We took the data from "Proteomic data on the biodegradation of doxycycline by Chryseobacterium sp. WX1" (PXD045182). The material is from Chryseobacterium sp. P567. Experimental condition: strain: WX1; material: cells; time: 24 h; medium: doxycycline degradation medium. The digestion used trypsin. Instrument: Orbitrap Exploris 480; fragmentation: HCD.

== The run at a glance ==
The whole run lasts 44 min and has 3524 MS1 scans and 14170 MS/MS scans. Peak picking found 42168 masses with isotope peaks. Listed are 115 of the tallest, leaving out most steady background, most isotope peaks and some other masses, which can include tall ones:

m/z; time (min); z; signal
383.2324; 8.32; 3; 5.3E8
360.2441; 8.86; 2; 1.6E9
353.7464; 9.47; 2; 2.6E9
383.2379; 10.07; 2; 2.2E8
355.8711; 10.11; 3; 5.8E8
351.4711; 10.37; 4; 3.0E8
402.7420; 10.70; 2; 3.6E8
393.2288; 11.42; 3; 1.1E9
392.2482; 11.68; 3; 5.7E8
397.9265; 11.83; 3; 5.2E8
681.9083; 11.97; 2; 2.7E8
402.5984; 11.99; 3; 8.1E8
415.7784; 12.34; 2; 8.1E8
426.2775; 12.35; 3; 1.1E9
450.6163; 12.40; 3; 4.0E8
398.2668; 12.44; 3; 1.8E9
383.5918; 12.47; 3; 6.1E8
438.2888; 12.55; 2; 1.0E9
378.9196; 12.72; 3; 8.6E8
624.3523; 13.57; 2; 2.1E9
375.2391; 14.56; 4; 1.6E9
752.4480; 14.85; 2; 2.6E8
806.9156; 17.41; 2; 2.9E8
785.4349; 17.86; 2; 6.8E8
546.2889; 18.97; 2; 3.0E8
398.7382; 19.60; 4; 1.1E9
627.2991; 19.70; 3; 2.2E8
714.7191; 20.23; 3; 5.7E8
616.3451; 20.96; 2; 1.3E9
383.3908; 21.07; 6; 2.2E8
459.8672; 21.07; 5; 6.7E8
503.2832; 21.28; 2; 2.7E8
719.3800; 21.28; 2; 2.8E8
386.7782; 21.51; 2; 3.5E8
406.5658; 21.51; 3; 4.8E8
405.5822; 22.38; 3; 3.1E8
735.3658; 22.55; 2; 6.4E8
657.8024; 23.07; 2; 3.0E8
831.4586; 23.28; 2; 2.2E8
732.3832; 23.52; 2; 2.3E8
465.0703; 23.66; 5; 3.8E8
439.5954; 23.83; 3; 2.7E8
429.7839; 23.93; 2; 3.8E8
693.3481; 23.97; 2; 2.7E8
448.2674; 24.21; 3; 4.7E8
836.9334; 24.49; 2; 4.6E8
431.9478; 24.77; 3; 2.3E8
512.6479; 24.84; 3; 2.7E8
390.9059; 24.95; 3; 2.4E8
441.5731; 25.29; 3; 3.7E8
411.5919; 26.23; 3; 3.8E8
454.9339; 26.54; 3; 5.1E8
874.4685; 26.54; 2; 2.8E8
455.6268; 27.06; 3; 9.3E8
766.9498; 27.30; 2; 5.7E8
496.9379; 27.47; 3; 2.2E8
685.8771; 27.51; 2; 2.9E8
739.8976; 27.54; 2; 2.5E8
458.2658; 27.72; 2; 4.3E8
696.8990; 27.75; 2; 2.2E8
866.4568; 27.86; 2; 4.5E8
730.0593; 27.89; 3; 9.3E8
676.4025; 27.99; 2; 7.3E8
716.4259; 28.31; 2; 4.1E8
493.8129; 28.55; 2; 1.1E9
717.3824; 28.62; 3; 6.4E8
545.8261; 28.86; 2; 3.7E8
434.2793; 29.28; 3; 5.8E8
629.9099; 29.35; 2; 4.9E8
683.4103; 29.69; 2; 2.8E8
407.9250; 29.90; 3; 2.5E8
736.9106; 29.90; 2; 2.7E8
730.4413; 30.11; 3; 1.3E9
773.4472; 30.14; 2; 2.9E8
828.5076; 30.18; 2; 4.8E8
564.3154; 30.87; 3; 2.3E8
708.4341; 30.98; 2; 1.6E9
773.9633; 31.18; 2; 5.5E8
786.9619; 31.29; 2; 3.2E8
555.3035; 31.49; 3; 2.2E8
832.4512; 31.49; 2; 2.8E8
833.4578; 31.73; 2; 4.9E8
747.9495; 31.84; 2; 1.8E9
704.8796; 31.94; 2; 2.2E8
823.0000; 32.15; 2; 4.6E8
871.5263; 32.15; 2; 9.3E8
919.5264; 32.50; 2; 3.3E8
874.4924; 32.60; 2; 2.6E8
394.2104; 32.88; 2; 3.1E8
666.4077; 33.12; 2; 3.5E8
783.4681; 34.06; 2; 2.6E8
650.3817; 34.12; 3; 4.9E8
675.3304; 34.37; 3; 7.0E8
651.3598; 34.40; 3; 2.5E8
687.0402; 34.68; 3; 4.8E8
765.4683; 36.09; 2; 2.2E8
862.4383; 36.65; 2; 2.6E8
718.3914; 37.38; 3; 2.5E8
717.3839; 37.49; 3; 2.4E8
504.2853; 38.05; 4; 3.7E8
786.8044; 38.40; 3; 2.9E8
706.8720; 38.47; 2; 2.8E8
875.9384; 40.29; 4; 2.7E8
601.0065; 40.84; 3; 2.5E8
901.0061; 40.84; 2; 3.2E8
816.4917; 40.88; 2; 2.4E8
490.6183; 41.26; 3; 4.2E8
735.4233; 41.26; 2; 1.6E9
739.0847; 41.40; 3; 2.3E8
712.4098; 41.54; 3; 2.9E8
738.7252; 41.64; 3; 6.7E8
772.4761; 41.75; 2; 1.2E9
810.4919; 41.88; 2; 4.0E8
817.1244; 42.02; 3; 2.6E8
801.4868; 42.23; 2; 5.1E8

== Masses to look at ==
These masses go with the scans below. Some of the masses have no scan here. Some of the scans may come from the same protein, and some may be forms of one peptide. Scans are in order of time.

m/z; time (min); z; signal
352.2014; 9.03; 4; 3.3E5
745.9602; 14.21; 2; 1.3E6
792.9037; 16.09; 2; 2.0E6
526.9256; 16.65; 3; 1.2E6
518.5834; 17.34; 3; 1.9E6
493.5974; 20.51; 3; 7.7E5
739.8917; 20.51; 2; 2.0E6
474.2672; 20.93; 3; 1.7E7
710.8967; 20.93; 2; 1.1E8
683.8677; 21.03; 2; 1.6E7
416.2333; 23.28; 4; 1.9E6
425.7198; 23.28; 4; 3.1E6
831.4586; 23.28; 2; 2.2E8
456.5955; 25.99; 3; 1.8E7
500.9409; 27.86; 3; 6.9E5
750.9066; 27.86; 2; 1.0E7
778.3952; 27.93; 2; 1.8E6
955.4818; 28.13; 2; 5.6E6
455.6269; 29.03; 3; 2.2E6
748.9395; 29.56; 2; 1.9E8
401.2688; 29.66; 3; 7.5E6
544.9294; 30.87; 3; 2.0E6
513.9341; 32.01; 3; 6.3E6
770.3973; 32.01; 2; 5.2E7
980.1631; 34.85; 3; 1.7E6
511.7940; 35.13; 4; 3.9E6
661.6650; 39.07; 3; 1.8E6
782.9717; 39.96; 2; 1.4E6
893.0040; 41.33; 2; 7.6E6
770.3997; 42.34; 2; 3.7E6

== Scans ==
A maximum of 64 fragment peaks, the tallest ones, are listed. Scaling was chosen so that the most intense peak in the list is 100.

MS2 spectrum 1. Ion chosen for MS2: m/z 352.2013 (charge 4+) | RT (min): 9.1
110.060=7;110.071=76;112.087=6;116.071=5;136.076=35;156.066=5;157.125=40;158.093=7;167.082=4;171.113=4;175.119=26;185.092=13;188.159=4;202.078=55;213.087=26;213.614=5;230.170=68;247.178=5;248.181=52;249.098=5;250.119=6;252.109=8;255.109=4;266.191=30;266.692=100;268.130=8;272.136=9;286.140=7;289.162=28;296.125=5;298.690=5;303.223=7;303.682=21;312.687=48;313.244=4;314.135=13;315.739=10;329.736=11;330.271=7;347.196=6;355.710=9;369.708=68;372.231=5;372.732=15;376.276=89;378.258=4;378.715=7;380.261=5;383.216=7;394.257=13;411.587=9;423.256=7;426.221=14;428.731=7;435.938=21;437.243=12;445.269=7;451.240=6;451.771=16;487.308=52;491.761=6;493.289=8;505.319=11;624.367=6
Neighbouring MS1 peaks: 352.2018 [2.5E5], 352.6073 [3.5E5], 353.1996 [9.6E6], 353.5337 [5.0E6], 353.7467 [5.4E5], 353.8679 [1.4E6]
Assignment: K[TMT6plex]EHNYEK[TMT6plex]
Est. probability: 70%
Ions assigned: y1 376.276 | immonium H 110.071 | b4++ 369.708 | tag ion 230.170 | b2 487.308 | b3++ 312.687 | immonium Y 136.076 | b3-H2O++ 303.682 | y2 505.319 | a1 330.271 | b3 624.367 | b5++ 451.240

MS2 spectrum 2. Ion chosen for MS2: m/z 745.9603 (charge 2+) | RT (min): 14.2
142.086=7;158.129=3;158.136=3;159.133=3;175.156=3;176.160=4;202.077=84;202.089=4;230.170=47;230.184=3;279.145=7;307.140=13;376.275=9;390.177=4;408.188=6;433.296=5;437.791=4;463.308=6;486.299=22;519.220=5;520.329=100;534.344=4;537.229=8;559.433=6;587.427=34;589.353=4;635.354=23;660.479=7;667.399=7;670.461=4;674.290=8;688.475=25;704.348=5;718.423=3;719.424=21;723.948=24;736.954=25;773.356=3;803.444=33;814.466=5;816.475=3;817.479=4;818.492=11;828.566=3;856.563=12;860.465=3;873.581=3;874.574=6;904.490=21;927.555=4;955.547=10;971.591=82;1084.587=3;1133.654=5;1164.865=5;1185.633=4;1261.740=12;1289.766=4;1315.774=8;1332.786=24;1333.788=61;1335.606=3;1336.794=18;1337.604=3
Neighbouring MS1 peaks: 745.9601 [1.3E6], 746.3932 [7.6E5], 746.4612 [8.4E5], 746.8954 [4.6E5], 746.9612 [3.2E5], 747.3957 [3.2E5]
Assignment: [TMT6plex]-K[TMT6plex]TPAN[Deamidated]GSK[TMT6plex]
Est. probability: 99%
Ions assigned: y3 520.329 | b5 971.591 | tag ion 230.170 | b1 587.427 | y6 803.444 | b2 688.475 | parent-H2O++ 736.954 | y4 635.354 | b5++ 486.299 | y7 904.490 | b4 856.563 | y1 376.275 | a2 660.479 | y2 463.308 | a1 559.433 | b2-H2O 670.461 | a4 828.566

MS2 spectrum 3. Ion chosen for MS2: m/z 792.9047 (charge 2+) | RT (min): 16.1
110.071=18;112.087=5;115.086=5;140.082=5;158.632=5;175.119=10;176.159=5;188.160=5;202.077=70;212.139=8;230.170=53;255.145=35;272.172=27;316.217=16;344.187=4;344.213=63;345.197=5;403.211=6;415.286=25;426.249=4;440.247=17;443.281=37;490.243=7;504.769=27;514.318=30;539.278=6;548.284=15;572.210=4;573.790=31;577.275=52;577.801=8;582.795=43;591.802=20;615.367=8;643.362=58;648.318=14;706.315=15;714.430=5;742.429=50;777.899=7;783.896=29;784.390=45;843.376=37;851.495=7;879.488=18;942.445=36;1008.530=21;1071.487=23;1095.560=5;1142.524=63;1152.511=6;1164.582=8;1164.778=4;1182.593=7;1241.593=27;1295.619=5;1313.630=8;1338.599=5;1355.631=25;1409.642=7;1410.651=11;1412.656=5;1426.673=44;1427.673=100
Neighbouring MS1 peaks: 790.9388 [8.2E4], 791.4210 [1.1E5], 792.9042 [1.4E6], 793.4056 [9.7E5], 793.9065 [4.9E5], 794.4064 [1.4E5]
Assignment: [TMT6plex]-NVAEVHESSMPR
Est. probability: 99%
Ions assigned: b1 344.213 | y10 1142.524 | b4 643.362 | tag ion 230.170 | y5 577.275 | b5 742.429 | parent-NH3++ 784.390 | b9-H2O++ 582.795 | y7 843.376 | b2 443.281 | y8 942.445 | y2-NH3 255.145 | b3 514.318 | parent-H2O++ 783.896 | y11 1241.593 | b7++ 504.769 | y2 272.172 | a2 415.286 | y9 1071.487 | b7 1008.530 | b9++ 591.802 | immonium H 110.071 | b6 879.488 | b6++ 440.247 | a1 316.217 | b8++ 548.284 | y6 706.315 | b10-H2O++ 648.318 | y1 175.119 | b10 1313.630 | a4 615.367 | b9-H2O 1164.582 | b9 1182.593 | a6 851.495 | y4 490.243 | b8-H2O++ 539.278 | y3 403.211 | a5 714.430 | b8 1095.560 | b10-H2O 1295.619 | immonium R-NH3 112.087

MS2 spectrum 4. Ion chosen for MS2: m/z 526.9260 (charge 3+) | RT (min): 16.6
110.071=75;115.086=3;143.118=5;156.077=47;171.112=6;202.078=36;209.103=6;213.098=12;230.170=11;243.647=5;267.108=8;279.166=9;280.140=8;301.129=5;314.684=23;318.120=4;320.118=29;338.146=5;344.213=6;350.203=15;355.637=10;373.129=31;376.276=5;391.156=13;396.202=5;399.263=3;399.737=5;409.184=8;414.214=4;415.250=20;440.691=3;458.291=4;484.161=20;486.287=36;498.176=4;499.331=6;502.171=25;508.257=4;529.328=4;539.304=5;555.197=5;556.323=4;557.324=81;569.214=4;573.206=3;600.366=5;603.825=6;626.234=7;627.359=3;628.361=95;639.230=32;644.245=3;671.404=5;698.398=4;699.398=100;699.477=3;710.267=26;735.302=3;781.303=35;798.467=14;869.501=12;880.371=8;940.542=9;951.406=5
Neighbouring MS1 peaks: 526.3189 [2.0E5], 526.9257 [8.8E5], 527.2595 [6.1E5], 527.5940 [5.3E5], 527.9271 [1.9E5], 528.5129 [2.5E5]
Assignment: [TMT6plex]-NAAAAAVAAHEC[Carbamidomethyl]GH
Est. probability: 99%
Ions assigned: b6 699.398 | b5 628.361 | b4 557.324 | immonium H 110.071 | y1 156.077 | b3 486.287 | y7 781.303 | y5 639.230 | y3 373.129 | y5++ 320.118 | y6 710.267 | y4 502.171 | y4-H2O 484.161 | b2 415.250 | b7 798.467 | y7++ 391.156 | b8 869.501 | y2 213.098 | tag ion 230.170 | y6++ 355.637 | b9 940.542 | internal-HE 267.108 | internal-AAH 280.140 | y8 880.371 | internal-AAHE 409.184 | b1 344.213 | internal-AH 209.103 | b11++ 603.825 | internal-AV 171.112 | y9 951.406 | a5 600.366 | internal-AHE 338.146 | a6 671.404 | internal-AV-CO 143.118 | b10++ 539.304 | a4 529.328 | a3 458.291 | internal-AHEC[Carbamidomethyl] 498.176 | y8++ 440.691

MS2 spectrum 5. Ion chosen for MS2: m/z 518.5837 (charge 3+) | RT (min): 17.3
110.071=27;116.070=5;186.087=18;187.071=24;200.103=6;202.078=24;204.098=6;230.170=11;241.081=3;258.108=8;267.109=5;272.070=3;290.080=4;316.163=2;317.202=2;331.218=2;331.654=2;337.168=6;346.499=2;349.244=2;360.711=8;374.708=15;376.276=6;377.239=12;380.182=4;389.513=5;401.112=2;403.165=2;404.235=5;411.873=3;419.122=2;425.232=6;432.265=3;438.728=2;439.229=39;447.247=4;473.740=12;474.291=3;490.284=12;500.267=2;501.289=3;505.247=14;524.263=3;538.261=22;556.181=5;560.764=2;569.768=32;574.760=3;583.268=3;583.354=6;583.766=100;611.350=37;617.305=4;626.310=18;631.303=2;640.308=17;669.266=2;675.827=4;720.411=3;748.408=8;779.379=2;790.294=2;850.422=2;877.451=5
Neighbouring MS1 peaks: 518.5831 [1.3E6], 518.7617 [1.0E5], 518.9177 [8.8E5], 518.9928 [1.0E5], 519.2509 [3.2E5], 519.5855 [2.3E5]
Assignment: [TMT6plex]-FPHHEC[Carbamidomethyl]EIAQG
Est. probability: 99%
Ions assigned: b7++ 583.766 | b5++ 439.229 | b3 611.350 | immonium H 110.071 | y2-NH3 187.071 | y2-H2O 186.087 | b8++ 640.308 | b4++ 374.708 | b1 377.239 | tag ion 230.170 | y3-NH3 258.108 | b4 748.408 | y2 204.098 | internal-AQ 200.103 | a3 583.354 | internal-HEC[Carbamidomethyl]E 556.181 | internal-HE 267.109 | b5 877.451 | internal-EC[Carbamidomethyl] 290.080 | b9++ 675.827 | a4 720.411 | b7-H2O++ 574.760 | b2 474.291 | internal-EC[Carbamidomethyl]-H2O 272.070 | internal-EC[Carbamidomethyl]E 419.122 | a1 349.244 | internal-PHHEC[Carbamidomethyl]E 790.294 | internal-EC[Carbamidomethyl]E-H2O 401.112 | internal-C[Carbamidomethyl]EI 403.165 | b8-H2O++ 631.303

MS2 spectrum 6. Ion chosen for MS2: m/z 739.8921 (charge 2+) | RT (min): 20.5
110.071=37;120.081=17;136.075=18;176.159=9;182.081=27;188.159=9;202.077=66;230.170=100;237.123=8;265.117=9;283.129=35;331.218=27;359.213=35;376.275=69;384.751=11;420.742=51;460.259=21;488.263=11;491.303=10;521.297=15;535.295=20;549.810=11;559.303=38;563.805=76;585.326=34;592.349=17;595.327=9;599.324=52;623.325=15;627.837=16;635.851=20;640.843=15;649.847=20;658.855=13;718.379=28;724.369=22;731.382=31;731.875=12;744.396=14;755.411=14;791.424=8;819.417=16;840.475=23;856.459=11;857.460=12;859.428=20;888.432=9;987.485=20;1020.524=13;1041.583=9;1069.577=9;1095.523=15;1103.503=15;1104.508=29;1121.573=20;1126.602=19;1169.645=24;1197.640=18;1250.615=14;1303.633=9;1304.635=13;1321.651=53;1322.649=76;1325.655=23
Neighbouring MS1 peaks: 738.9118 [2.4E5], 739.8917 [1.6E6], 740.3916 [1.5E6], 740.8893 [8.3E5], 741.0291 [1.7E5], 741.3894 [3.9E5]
Assignment: [TMT6plex]-ETYTYTDK[TMT6plex]
Est. probability: 99%
Ions assigned: tag ion 230.170 | y1 376.275 | b1 359.213 | parent-NH3++ 731.382 | a1 331.218 | b4 724.369 | b2 460.259 | immonium Y 136.075 | y3 592.349 | b7 1103.503 | b3 623.325 | y4 755.411 | y5 856.459 | y2 491.303 | a3 595.327

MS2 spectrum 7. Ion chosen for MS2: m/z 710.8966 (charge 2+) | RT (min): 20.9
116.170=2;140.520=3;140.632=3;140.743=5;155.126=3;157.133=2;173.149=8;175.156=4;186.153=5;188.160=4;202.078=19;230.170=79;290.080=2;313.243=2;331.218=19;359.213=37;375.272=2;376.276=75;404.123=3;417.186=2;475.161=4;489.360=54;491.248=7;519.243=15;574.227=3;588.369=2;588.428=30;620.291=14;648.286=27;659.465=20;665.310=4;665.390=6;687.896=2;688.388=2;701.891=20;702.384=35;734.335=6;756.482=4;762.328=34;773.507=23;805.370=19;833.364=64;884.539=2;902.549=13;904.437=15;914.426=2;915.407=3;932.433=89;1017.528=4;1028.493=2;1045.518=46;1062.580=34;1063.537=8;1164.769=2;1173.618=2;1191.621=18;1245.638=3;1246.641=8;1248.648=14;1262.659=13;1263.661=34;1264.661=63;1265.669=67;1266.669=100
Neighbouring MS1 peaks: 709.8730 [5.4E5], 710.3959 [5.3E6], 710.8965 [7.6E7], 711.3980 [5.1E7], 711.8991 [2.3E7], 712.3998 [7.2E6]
Assignment: [TMT6plex]-EC[Carbamidomethyl]ENAVIK[TMT6plex]
Est. probability: 99%
Ions assigned: b6 932.433 | tag ion 230.170 | y1 376.276 | b5 833.364 | y2 489.360 | b7 1045.518 | b1 359.213 | parent-NH3++ 702.384 | b4 762.328 | y7 1062.580 | y3 588.428 | b3 648.286 | y5 773.507 | y4 659.465 | parent-H2O++ 701.891 | a1 331.218 | a5 805.370 | b2 519.243 | a6 904.437 | a3 620.291 | y6 902.549 | a2 491.248 | a4 734.335 | internal-C[Carbamidomethyl]ENA 475.161 | y5-NH3 756.482 | a7 1017.528 | b6-NH3 915.407 | internal-C[Carbamidomethyl]EN 404.123 | internal-C[Carbamidomethyl]E 290.080 | y6-H2O 884.539 | b7-NH3 1028.493 | b6-H2O 914.426

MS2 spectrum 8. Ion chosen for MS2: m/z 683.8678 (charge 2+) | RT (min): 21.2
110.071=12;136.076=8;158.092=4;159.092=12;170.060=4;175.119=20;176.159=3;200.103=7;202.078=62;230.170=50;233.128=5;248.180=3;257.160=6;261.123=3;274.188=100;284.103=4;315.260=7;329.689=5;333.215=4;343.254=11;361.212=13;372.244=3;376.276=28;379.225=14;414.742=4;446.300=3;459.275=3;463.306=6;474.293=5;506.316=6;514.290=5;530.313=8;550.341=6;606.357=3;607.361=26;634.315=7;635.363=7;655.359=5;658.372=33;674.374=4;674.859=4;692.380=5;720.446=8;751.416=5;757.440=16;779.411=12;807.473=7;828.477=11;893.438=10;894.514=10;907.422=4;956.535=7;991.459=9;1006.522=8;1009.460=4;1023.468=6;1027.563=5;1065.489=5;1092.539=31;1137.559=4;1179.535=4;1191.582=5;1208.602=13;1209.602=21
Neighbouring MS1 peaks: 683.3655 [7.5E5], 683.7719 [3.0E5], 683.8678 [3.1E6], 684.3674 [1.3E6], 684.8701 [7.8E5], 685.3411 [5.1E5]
Assignment: [TMT6plex]-MISGEEDK[TMT6plex]
Est. probability: 85%
Ions assigned: tag ion 230.170 | y1 376.276 | b1 361.212 | y6 893.438 | b7 991.459 | y7 1006.522 | b2 474.293 | a1 333.215 | parent-H2O++ 674.859 | a2 446.300

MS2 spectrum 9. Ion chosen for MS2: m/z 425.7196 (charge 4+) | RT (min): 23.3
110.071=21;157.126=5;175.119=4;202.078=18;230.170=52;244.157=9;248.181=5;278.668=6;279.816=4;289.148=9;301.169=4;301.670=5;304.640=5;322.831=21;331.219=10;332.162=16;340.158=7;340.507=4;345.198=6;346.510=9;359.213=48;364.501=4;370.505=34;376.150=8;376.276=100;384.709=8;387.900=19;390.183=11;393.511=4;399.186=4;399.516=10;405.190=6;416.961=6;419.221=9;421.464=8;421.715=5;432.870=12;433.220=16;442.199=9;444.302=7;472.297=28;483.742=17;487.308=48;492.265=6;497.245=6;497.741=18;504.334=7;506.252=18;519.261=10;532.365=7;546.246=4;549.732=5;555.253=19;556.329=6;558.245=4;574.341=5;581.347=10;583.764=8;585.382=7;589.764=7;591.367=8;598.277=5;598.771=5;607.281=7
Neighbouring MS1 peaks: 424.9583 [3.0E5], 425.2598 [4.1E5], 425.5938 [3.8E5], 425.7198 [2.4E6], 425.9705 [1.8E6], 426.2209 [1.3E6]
Assignment: [TMT6plex]-ELLQNEDSQK[TMT6plex], carrying a calcium ion in place of two protons (+37.947 Da) at an undetermined site
Est. probability: 90%
Ions assigned: y1 376.276 | tag ion 230.170 | b1 359.213 | y2-NH3 487.308 | b2 472.297 | a1 331.219 | y2-NH3++ 244.157 | parent-NH3++++ 421.464 | y3 591.367 | b3 585.382 | a2 444.302 | y2 504.334 | y3-NH3 574.341 | y7-NH3++ 549.732 | parent-NH3++++ 13C 421.715 | y7++ 558.245

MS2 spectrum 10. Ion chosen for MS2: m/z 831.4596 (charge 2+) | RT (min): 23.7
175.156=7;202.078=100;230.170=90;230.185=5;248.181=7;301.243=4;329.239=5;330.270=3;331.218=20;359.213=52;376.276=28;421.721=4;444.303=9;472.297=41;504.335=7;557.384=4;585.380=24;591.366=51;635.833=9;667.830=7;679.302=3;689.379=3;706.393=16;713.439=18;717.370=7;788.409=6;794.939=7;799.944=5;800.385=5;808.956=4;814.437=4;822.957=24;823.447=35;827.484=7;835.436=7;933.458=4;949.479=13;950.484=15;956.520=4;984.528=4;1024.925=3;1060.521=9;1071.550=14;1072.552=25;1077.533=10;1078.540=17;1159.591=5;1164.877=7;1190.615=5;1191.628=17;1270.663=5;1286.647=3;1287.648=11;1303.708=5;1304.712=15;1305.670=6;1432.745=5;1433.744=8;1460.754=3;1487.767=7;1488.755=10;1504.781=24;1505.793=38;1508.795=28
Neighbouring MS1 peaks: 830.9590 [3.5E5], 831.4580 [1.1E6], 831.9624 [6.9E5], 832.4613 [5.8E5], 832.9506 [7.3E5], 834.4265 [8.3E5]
Relative to scan 9, the neutral mass is about 37.94 Da lighter. Recurring here: that scan's b1, b2, b3, y1, y2 and y3.
Assignment: [TMT6plex]-ELLQNEDSQK[TMT6plex]
Est. probability: 99%
Ions assigned: tag ion 230.170 | b1 359.213 | y3 591.366 | b2 472.297 | y1 376.276 | b3 585.380 | a1 331.218 | b4 713.439 | y4 706.393 | y6 13C 950.484 | b7 1071.550 | y6 949.479 | y7 1077.533 | a2 444.303 | y5 835.436 | b5 827.484 | y2 504.335 | y9 1303.708 | y8 1190.615 | a3 557.384 | b6 956.520 | b9 1286.647

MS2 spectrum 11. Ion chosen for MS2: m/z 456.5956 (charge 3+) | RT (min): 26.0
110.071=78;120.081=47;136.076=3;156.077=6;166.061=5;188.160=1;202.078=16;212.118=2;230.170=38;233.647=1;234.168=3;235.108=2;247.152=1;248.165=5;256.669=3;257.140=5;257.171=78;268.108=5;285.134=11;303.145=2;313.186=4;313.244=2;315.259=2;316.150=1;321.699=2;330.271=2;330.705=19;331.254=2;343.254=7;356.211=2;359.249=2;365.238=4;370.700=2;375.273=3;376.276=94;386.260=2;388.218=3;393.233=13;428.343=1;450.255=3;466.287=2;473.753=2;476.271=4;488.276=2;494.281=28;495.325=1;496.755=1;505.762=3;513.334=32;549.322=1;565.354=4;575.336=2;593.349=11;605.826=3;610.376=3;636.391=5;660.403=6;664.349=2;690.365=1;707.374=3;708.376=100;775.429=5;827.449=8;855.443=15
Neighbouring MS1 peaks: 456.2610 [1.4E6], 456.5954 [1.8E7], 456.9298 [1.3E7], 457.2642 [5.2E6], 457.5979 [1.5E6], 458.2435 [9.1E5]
Assignment: [TMT6plex]-YTVDFHK[TMT6plex]
Est. probability: 98%
Ions assigned: b4 708.376 | y1 376.276 | immonium H 110.071 | y2++ 257.171 | immonium F 120.081 | tag ion 230.170 | y2 513.334 | b2 494.281 | y3++ 330.705 | b5 855.443 | b1 393.233 | internal-FH 285.134 | b3 593.349 | a5 827.449 | y3 660.403 | internal-FH-CO 257.140 | y4 775.429 | a1 365.238 | b2-H2O 476.271 | a3 565.354 | immonium Y 136.076 | y4++ 388.218 | a2 466.287 | b3-H2O 575.336 | y1-NH3 359.249 | y6++ 488.276 | internal-TVD 316.150 | y2-H2O 495.325 | b4-H2O 690.365 | b6++ 496.755

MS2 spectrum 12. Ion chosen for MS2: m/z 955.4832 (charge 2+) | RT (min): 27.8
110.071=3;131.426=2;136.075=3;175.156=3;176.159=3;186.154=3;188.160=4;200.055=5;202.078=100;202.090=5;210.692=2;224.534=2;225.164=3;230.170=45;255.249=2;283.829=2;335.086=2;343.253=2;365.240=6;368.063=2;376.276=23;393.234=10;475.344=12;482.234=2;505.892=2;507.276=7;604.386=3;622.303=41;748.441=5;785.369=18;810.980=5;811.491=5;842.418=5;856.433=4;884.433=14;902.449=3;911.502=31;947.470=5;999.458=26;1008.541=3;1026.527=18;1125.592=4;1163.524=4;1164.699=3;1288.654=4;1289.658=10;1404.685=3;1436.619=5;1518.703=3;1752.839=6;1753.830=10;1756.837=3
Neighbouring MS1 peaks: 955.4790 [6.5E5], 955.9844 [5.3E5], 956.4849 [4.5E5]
Assignment: [TMT6plex]-YNDYVN[Deamidated]YGSEVK[TMT6plex]
Est. probability: 99%
Ions assigned: tag ion 230.170 | b3 622.303 | y6 911.502 | b6 999.458 | y1 376.276 | y7 1026.527 | b4 785.369 | b5 884.433 | y2 475.344 | b1 393.234 | b2 507.276 | a1 365.240 | y5 748.441 | y9 1288.654 | y8 1125.592 | a5 856.433 | y3 604.386 | immonium Y 136.075

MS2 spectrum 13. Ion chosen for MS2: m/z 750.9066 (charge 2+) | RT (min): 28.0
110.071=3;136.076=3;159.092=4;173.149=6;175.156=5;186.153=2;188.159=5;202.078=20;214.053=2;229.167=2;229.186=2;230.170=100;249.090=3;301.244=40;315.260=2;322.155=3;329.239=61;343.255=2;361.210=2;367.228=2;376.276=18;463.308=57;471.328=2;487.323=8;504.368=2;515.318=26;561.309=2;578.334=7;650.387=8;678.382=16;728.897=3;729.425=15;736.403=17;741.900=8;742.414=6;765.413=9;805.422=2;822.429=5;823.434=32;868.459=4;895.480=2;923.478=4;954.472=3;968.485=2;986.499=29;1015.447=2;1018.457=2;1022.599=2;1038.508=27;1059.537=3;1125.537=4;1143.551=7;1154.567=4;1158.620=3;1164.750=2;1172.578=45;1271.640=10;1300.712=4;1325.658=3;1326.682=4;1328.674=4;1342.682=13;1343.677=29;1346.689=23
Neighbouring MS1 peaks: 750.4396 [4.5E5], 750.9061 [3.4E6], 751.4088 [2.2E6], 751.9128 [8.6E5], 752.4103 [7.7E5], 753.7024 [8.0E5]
Assignment: [TMT6plex]-VWYSGTDSK[TMT6plex]
Est. probability: 99%
Ions assigned: tag ion 230.170 | b1 329.239 | y2 463.308 | y8 1172.578 | a1 301.244 | y6 823.434 | y7 986.499 | b7 1038.508 | b2 515.318 | y1 376.276 | y5 736.403 | b3 678.382 | b4 765.413 | a3 650.387 | parent-H2O++ 741.900 | a2 487.323 | y3 578.334 | b5 822.429 | b6 923.478 | y8-H2O 1154.567 | b8 1125.537 | immonium W 159.092 | immonium Y 136.076 | y3-NH3 561.309 | y6-H2O 805.422 | y7-H2O 968.485

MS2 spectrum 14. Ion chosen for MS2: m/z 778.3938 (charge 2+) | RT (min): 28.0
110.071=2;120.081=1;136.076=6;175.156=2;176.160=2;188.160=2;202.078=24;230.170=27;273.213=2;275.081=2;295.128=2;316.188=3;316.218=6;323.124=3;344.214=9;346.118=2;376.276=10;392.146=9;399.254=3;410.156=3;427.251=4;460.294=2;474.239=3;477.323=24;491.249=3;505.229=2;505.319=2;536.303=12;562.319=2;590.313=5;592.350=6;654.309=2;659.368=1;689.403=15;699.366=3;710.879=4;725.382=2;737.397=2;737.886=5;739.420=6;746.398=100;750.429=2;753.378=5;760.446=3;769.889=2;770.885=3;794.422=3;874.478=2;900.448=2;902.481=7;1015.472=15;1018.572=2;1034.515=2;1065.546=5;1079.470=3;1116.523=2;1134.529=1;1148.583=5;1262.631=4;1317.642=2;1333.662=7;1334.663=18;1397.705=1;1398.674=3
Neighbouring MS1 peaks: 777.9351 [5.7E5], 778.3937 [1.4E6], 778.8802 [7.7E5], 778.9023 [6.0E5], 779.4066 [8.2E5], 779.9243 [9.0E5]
Assignment: [TMT6plex]-NM[Oxidation]YYFDTK[TMT6plex]
Est. probability: 99%
Ions assigned: parent-CH4SO++ 746.398 | tag ion 230.170 | y2 477.323 | b6-CH4SO 1015.472 | y1 376.276 | b1 344.214 | y5 902.481 | y4 739.420 | y3 592.350 | a1 316.218 | immonium Y 136.076 | y6 1065.546 | y7-CH4SO 1148.583 | b4-CH4SO 753.378 | b3-CH4SO 590.313 | b2-CH4SO 427.251 | b6 1079.470 | b2 491.249 | y2-NH3 460.294 | parent-NH3++ 769.889 | b5-CH4SO 900.448 | b7-CH4SO 1116.523 | b3 654.309 | immonium F 120.081

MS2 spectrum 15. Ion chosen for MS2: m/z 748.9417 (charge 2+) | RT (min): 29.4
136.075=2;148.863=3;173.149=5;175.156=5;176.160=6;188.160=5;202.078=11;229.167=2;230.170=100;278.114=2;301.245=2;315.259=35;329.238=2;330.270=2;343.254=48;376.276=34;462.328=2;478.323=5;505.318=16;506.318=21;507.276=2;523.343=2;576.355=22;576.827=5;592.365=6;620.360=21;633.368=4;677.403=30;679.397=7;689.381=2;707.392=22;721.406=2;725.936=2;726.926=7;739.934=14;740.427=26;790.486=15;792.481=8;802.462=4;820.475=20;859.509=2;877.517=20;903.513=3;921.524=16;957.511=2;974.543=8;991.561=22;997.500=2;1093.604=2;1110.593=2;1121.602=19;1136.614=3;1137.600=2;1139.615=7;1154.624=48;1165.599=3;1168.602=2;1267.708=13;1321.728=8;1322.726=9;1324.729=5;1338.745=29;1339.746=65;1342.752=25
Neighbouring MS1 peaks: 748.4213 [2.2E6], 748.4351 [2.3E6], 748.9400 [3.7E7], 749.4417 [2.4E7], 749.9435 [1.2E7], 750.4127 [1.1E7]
Assignment: [TMT6plex]-IYNSLTAEK[TMT6plex]
Est. probability: 50%
Next best: [TMT6plex]-LYNSLTAEK[TMT6plex], 50%
Mass alone cannot separate the I and L versions.
Ions assigned (best match): tag ion 230.170 | b1 343.254 | y8 1154.624 | a1 315.259 | y1 376.276 | y4 677.403 | parent-NH3++ 740.427 | y7 991.561 | b4 707.392 | y3 576.355 | b2 506.318 | b3 620.360 | y6 877.517 | b5 820.475 | b8 1121.602 | y2 505.318 | b6 921.524 | y5 790.486 | parent-H2O++ 739.934 | a5 792.481 | b7-H2O 974.543 | a4 679.397 | a3 592.365 | a2 478.323 | b5-H2O 802.462 | b6-H2O 903.513 | y8-H2O 1136.614 | b4-H2O 689.381 | y8-NH3 1137.600 | immonium Y 136.075 | internal-YN 278.114 | a8 1093.604 | y6-H2O 859.509

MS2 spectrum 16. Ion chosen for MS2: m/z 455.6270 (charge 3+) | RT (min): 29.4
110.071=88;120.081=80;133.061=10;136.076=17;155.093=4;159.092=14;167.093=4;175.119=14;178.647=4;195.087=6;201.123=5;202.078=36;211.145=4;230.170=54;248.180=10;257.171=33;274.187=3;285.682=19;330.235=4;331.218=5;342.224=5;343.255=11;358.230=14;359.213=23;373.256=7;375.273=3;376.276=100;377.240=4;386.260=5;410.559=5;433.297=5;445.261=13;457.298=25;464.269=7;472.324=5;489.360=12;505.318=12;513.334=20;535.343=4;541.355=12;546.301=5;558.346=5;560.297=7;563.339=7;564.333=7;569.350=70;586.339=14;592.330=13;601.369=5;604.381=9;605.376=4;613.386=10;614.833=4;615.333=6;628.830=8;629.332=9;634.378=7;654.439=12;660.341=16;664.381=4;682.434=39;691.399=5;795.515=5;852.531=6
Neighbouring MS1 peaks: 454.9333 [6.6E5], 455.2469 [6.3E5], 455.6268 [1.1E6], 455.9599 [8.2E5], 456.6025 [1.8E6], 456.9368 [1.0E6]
Assignment: [TMT6plex]-EPLIIGHK[TMT6plex]
Est. probability: 98%
Ions assigned: y1 376.276 | immonium H 110.071 | b3 569.350 | tag ion 230.170 | b4 682.434 | y2++ 257.171 | b1 359.213 | y2 513.334 | y3++ 285.682 | a3 541.355 | a4 654.439 | internal-GH 195.087 | b6 852.531 | y4++ 342.224 | b5 795.515 | a1 331.218 | internal-PL 211.145 | internal-GH-CO 167.093

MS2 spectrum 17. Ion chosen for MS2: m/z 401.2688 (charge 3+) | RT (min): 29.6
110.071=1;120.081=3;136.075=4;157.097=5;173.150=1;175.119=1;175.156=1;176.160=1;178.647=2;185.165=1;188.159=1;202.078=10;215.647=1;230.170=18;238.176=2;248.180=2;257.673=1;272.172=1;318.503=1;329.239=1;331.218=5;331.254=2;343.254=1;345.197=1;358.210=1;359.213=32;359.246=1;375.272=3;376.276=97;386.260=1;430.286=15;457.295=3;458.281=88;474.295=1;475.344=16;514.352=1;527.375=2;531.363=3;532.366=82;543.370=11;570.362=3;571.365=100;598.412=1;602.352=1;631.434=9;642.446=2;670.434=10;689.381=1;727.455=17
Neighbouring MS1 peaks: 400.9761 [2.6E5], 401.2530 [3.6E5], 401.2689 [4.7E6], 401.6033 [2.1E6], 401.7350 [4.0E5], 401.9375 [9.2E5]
Assignment: [TMT6plex]-EVLVGVK[TMT6plex]
Est. probability: 95%
Ions assigned: b3 571.365 | y1 376.276 | b2 458.281 | y3 532.366 | b1 359.213 | tag ion 230.170 | b5 727.455 | y2 475.344 | a2 430.286 | a3 543.370 | b4 670.434 | y4 631.434 | internal-VG 157.097 | a1 331.218 | y2++ 238.176 | y1-NH3 359.246 | y3-H2O 514.352

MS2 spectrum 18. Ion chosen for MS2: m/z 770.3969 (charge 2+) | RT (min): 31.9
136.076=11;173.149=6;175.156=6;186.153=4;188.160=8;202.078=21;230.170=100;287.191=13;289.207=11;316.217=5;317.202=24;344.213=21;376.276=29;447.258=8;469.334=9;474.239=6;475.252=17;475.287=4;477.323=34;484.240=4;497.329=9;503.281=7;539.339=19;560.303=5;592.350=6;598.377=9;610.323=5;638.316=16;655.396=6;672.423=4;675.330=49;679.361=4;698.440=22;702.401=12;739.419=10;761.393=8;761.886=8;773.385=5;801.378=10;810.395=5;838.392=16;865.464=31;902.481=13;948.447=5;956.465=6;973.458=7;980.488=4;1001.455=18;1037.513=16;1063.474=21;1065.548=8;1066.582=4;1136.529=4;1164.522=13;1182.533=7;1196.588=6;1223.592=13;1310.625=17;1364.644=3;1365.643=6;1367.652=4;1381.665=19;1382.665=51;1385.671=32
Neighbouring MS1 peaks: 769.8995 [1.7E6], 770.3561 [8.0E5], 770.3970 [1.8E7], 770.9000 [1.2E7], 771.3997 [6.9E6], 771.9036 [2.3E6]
Relative to scan 14, the neutral mass is about 15.99 Da lighter. Recurring here: scan 14's b1, y1, y2, y3, y4, y5 and y6. Moved by the same mass: scan 14's b2 to 475.252, b3 to 638.316, b6 to 1063.474.
Assignment: [TMT6plex]-NMYYFDTK[TMT6plex]
Est. probability: 99%
Ions assigned: tag ion 230.170 | y2 477.323 | y1 376.276 | b1 344.213 | b6 1063.474 | b2 475.252 | b3 638.316 | y5 902.481 | b7 1164.522 | immonium Y 136.076 | y4 739.419 | b4 801.378 | parent-NH3++ 761.886 | parent-H2O++ 761.393 | y6 1065.548 | a2 447.258 | y3 592.350 | y7 1196.588 | a3 610.323 | a4 773.385 | b5 948.447 | a1 316.217 | a7 1136.529

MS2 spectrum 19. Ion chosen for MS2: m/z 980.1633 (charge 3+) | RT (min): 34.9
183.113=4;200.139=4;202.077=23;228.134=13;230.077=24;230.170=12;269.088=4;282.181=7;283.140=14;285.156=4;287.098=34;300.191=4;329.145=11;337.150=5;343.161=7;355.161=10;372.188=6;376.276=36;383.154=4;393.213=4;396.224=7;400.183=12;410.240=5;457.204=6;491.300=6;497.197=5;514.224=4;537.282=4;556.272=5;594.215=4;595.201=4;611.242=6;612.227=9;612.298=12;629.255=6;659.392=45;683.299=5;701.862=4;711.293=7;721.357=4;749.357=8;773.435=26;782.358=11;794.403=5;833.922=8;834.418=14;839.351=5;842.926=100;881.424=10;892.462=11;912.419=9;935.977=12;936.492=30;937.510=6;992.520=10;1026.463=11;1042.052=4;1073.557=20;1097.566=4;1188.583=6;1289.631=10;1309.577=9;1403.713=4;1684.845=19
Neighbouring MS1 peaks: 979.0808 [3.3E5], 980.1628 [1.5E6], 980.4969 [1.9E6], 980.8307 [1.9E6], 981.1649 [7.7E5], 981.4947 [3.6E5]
Assignment: DNGINDVQVISVPGQLTDHYNPADK[TMT6plex]
Est. probability: 99%
Ions assigned: y13++ 842.926 | y4 659.392 | y1 376.276 | b3 287.098 | y6 936.492 | y5 773.435 | b2 230.077 | y7 1073.557 | y13 1684.845 | internal-PGQ 283.140 | y13-NH3++ 834.418 | internal-IN 228.134 | tag ion 230.170 | y15++ 935.977 | internal-PGQLTD 612.298 | b4 400.183 | internal-NDV 329.145 | y14++ 892.462 | y16++ 992.520 | y9 1289.631 | b6-NH3 612.227 | y13-H2O++ 833.922 | internal-VIS-H2O 282.181 | internal-PGQL 396.224 | internal-IND 343.161 | b7-NH3 711.293 | internal-NDVQ 457.204 | y2 491.300 | a4 372.188 | y8 1188.583 | b6-H2O 611.242 | b6 629.255 | y12++ 794.403 | b8-NH3 839.351 | b5-NH3 497.197 | y17++ 1042.052 | b3-H2O 269.088 | internal-IN-CO 200.139 | internal-VIS 300.191 | internal-NGI 285.156 | y24-NH3++ 1403.713 | y18-NH3++ 1097.566 | y10++ 701.862 | b4-NH3 383.154 | b5 514.224 | y7++ 537.282

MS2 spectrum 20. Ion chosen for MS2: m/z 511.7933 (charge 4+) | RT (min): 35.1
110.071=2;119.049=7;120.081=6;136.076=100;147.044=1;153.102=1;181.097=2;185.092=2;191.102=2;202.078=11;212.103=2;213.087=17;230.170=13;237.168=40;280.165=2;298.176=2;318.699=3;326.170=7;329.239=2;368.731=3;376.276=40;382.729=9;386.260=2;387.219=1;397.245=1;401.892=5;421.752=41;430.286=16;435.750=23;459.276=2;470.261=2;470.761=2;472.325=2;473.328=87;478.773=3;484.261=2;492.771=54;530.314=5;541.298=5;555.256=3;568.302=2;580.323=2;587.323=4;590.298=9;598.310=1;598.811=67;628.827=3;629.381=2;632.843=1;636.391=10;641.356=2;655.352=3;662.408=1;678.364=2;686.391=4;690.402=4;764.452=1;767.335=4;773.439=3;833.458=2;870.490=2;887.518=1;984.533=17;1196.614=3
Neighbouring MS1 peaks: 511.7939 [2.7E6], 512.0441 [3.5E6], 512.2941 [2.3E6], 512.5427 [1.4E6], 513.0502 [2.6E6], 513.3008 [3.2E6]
Assignment: [TMT6plex]-VTPYT[Dehydrated]PNPDLVYPK[TMT6plex]
Est. probability: 90%
Ions assigned: immonium Y 136.076 | y2 473.328 | y1 376.276 | y2++ 237.168 | b7 984.533 | internal-PD 213.087 | b2 430.286 | tag ion 230.170 | y3 636.391 | internal-PDL 326.170 | b4 690.402 | y3++ 318.699 | b9 1196.614 | internal-PYT[Dehydrated]PN 555.256 | b5 773.439 | b6 870.490 | b1 329.239 | internal-PD-CO 185.092 | internal-T[Dehydrated]P 181.097 | internal-PN 212.103 | a4 662.408 | internal-T[Dehydrated]P-CO 153.102

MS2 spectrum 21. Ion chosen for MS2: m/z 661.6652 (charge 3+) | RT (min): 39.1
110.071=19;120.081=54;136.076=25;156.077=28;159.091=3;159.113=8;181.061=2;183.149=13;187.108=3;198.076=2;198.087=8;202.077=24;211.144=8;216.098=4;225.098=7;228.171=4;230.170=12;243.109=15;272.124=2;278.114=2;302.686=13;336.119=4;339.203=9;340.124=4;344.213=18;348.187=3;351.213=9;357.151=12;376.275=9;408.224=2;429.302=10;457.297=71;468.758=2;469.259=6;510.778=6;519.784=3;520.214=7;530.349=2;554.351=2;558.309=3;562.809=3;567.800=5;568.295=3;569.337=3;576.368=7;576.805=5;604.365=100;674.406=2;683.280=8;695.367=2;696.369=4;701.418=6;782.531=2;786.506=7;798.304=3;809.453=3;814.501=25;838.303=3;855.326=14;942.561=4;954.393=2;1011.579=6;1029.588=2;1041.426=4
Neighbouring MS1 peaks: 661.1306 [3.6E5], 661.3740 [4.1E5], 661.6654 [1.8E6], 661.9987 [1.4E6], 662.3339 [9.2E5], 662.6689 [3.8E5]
Assignment: [TMT6plex]-NIFPLQSVGDYYNSH
Est. probability: 99%
Ions assigned: b3 604.365 | b2 457.297 | immonium F 120.081 | y1 156.077 | b5 814.501 | immonium Y 136.076 | immonium H 110.071 | b1 344.213 | y2 243.109 | y7 855.326 | internal-PL-CO 183.149 | y3 357.151 | tag ion 230.170 | a2 429.302 | internal-PLQ 339.203 | internal-QS-H2O 198.087 | internal-PL 211.144 | y5 683.280 | internal-SV-CO 159.113 | y4 520.214 | a5 786.506 | y2-H2O 225.098 | a3 576.368 | b7-H2O 1011.579 | b4 701.418 | y3-NH3 340.124 | y9 1041.426 | internal-QS 216.098 | internal-GDY 336.119 | b6 942.561 | y7-NH3 838.303 | y6 798.304 | internal-SV 187.108 | y8 954.393 | b7 1029.588 | internal-YN 278.114 | internal-VGD 272.124

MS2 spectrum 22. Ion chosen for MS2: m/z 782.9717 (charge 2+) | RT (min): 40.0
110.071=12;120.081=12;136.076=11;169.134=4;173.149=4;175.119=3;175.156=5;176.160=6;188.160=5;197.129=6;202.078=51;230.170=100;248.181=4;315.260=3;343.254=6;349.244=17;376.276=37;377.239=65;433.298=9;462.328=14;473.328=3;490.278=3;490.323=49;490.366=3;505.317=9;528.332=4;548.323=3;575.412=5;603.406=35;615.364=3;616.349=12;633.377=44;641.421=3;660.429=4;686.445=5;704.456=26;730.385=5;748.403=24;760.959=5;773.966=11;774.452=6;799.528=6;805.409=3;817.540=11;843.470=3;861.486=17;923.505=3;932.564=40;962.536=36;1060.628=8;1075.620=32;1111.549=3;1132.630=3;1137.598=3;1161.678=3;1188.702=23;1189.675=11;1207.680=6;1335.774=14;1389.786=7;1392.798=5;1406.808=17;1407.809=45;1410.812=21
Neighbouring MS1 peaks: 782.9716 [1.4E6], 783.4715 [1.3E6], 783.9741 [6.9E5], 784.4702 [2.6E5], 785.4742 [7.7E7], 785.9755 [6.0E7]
Assignment: [TMT6plex]-FILTLDQEK[TMT6plex]
Est. probability: 99%
Ions assigned: tag ion 230.170 | b1 377.239 | b2 490.323 | y3 633.377 | b6 932.564 | y1 376.276 | y6 962.536 | b3 603.406 | y7 1075.620 | b4 704.456 | y4 748.403 | y8 1188.702 | a1 349.244 | y5 861.486 | a2 462.328 | immonium F 120.081 | y3-NH3 616.349 | parent-H2O++ 773.966 | b8 1189.675 | b5 817.540 | y2 505.317 | b7 1060.628 | parent-NH3++ 774.452 | b5-H2O 799.528 | b4-H2O 686.445 | a3 575.412 | y5-H2O 843.470 | a8 1161.678 | y3-H2O 615.364

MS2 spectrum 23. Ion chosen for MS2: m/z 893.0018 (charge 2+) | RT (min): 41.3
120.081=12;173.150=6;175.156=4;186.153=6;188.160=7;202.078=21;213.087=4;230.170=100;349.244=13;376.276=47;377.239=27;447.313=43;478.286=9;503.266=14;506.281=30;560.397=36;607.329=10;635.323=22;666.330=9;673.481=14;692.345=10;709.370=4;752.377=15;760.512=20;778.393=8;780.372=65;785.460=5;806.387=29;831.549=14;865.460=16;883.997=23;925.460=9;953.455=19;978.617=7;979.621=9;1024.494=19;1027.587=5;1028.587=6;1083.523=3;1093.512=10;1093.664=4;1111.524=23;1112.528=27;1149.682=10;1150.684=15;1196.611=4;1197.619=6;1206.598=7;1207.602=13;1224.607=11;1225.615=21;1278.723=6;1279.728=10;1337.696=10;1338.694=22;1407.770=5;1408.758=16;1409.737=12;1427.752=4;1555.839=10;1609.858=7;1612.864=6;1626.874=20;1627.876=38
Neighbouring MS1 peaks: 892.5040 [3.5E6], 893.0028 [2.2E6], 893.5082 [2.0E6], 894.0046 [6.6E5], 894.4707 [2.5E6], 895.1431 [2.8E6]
Assignment: [TMT6plex]-FEEGNFASILAK[TMT6plex] via the M+1 peak
Est. probability: 99%
Ions assigned: tag ion 230.170 | y1 376.276 | y2 447.313 | y3 560.397 | b2 506.281 | b5 806.387 | b8 13C 1112.528 | b1 377.239 | b8 1111.524 | parent-NH3++ 883.997 | b10 13C 1338.694 | b3 635.323 | b9 13C 1225.615 | y5 760.512 | b7 1024.494 | b6 953.455 | y9 13C 1150.684 | y6 831.549 | y4 673.481 | a1 349.244 | b9-H2O 13C 1207.602 | immonium F 120.081 | b9 1224.607 | y10 13C 1279.728 | y9 1149.682 | b4 692.345 | b10 1337.696 | b8-H2O 1093.512 | a3 607.329 | a6 925.460 | a2 478.286 | y7 13C 979.621 | a5 778.393 | b9-H2O 1206.598 | y7 978.617 | y10 1278.723 | a9 13C 1197.619 | y11 1407.770 | a9 1196.611 | a8 1083.523

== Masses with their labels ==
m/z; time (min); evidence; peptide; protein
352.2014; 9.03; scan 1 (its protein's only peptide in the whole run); K[TMT6plex]EHNYEK[TMT6plex] (uncertain); hflX, if the peptide is right (rests on one peptide)
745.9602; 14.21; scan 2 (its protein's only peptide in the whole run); [TMT6plex]-K[TMT6plex]TPAN[Deamidated]GSK[TMT6plex]; DUF3108 domain-containing protein (A0AAD0YYI6) (rests on one peptide)
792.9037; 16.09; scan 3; [TMT6plex]-NVAEVHESSMPR; Efflux RND transporter permease subunit (A0A411DI43)
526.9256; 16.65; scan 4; [TMT6plex]-NAAAAAVAAHEC[Carbamidomethyl]GH; Zinc metallopeptidase (A0AAD0YY81)
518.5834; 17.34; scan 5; [TMT6plex]-FPHHEC[Carbamidomethyl]EIAQG; cysS
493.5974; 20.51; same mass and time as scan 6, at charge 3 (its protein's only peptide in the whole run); [TMT6plex]-ETYTYTDK[TMT6plex]; DUF4595 domain-containing protein (A0A411DS83) (rests on one peptide)
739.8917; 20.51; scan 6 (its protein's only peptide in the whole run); [TMT6plex]-ETYTYTDK[TMT6plex]; DUF4595 domain-containing protein (A0A411DS83) (rests on one peptide)
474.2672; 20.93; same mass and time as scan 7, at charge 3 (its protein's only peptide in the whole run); [TMT6plex]-EC[Carbamidomethyl]ENAVIK[TMT6plex]; Aldo/keto reductase (A0A411DNB4) (rests on one peptide)
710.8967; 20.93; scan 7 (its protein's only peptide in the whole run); [TMT6plex]-EC[Carbamidomethyl]ENAVIK[TMT6plex]; Aldo/keto reductase (A0A411DNB4) (rests on one peptide)
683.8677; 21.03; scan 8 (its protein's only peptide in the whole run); [TMT6plex]-MISGEEDK[TMT6plex]; UDP-2,3-diacylglucosamine diphosphatase (A0A1Z3W448) (rests on one peptide)
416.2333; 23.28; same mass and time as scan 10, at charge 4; [TMT6plex]-ELLQNEDSQK[TMT6plex]; 2,3,4,5-tetrahydropyridine-2,6-dicarboxylate N-succinyltransferase (A0A411DTN9)
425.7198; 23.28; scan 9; [TMT6plex]-ELLQNEDSQK[TMT6plex] plus a calcium ion in place of two protons (+37.947 Da), site not determined; 2,3,4,5-tetrahydropyridine-2,6-dicarboxylate N-succinyltransferase (A0A411DTN9)
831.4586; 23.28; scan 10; [TMT6plex]-ELLQNEDSQK[TMT6plex]; 2,3,4,5-tetrahydropyridine-2,6-dicarboxylate N-succinyltransferase (A0A411DTN9)
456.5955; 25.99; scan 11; [TMT6plex]-YTVDFHK[TMT6plex]; cysS
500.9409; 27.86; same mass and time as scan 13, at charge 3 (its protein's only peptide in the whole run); [TMT6plex]-VWYSGTDSK[TMT6plex]; Glycosyl hydrolase (A0A411DM29) (rests on one peptide)
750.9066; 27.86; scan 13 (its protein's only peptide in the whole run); [TMT6plex]-VWYSGTDSK[TMT6plex]; Glycosyl hydrolase (A0A411DM29) (rests on one peptide)
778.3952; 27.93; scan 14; [TMT6plex]-NM[Oxidation]YYFDTK[TMT6plex]; Histidine kinase (A0A411DMZ9)
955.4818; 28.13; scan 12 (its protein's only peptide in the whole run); [TMT6plex]-YNDYVN[Deamidated]YGSEVK[TMT6plex]; ychF (rests on one peptide)
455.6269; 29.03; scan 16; [TMT6plex]-EPLIIGHK[TMT6plex]; Hydrogenase (A0A1Z3W6N2)
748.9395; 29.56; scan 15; [TMT6plex]-IYNSLTAEK[TMT6plex] (I or L uncertain); cysS
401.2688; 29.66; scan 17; [TMT6plex]-EVLVGVK[TMT6plex]; Efflux RND transporter permease subunit (A0A411DI43)
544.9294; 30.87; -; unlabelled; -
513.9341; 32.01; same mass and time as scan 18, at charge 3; [TMT6plex]-NMYYFDTK[TMT6plex]; Histidine kinase (A0A411DMZ9)
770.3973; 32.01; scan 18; [TMT6plex]-NMYYFDTK[TMT6plex]; Histidine kinase (A0A411DMZ9)
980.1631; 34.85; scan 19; DNGINDVQVISVPGQLTDHYNPADK[TMT6plex]; Zinc metallopeptidase (A0AAD0YY81)
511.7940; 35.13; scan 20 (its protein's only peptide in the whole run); [TMT6plex]-VTPYT[Dehydrated]PNPDLVYPK[TMT6plex]; SusE outer membrane protein domain-containing protein (A0A411DLY6) (rests on one peptide)
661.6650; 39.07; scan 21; [TMT6plex]-NIFPLQSVGDYYNSH; DUF255 domain-containing protein (A0A411DIR9)
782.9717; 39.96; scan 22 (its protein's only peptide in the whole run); [TMT6plex]-FILTLDQEK[TMT6plex]; Thiamine diphosphokinase (A0A411DJH4) (rests on one peptide)
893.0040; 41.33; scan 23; [TMT6plex]-FEEGNFASILAK[TMT6plex] via the M+1 peak; DUF255 domain-containing protein (A0A411DIR9)
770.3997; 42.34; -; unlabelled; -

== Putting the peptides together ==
- Scans 3 and 17: 2 peptides of Efflux RND transporter permease subunit (EU348_02275, A0A411DI43, Chryseobacterium indologenes). These scans cover residues 259-270 and 297-303 of its 1032 residues.
- Scans 4 and 19: 2 peptides of Zinc metallopeptidase (EG352_19040, A0AAD0YY81, Chryseobacterium indologenes). These scans cover residues 50-74 and 87-100 of its 236 residues.
- Scans 5, 11 and 15: 3 peptides of Cysteine--tRNA ligase (cysS, A0A411DND7, Chryseobacterium indologenes). These scans cover residues 5-13, 103-109 and 248-258 of its 488 residues.
- Scans 21 and 23: 2 peptides of DUF255 domain-containing protein (EU348_03420, A0A411DIR9, Chryseobacterium indologenes). These scans cover residues 23-34 and 60-74 of its 386 residues.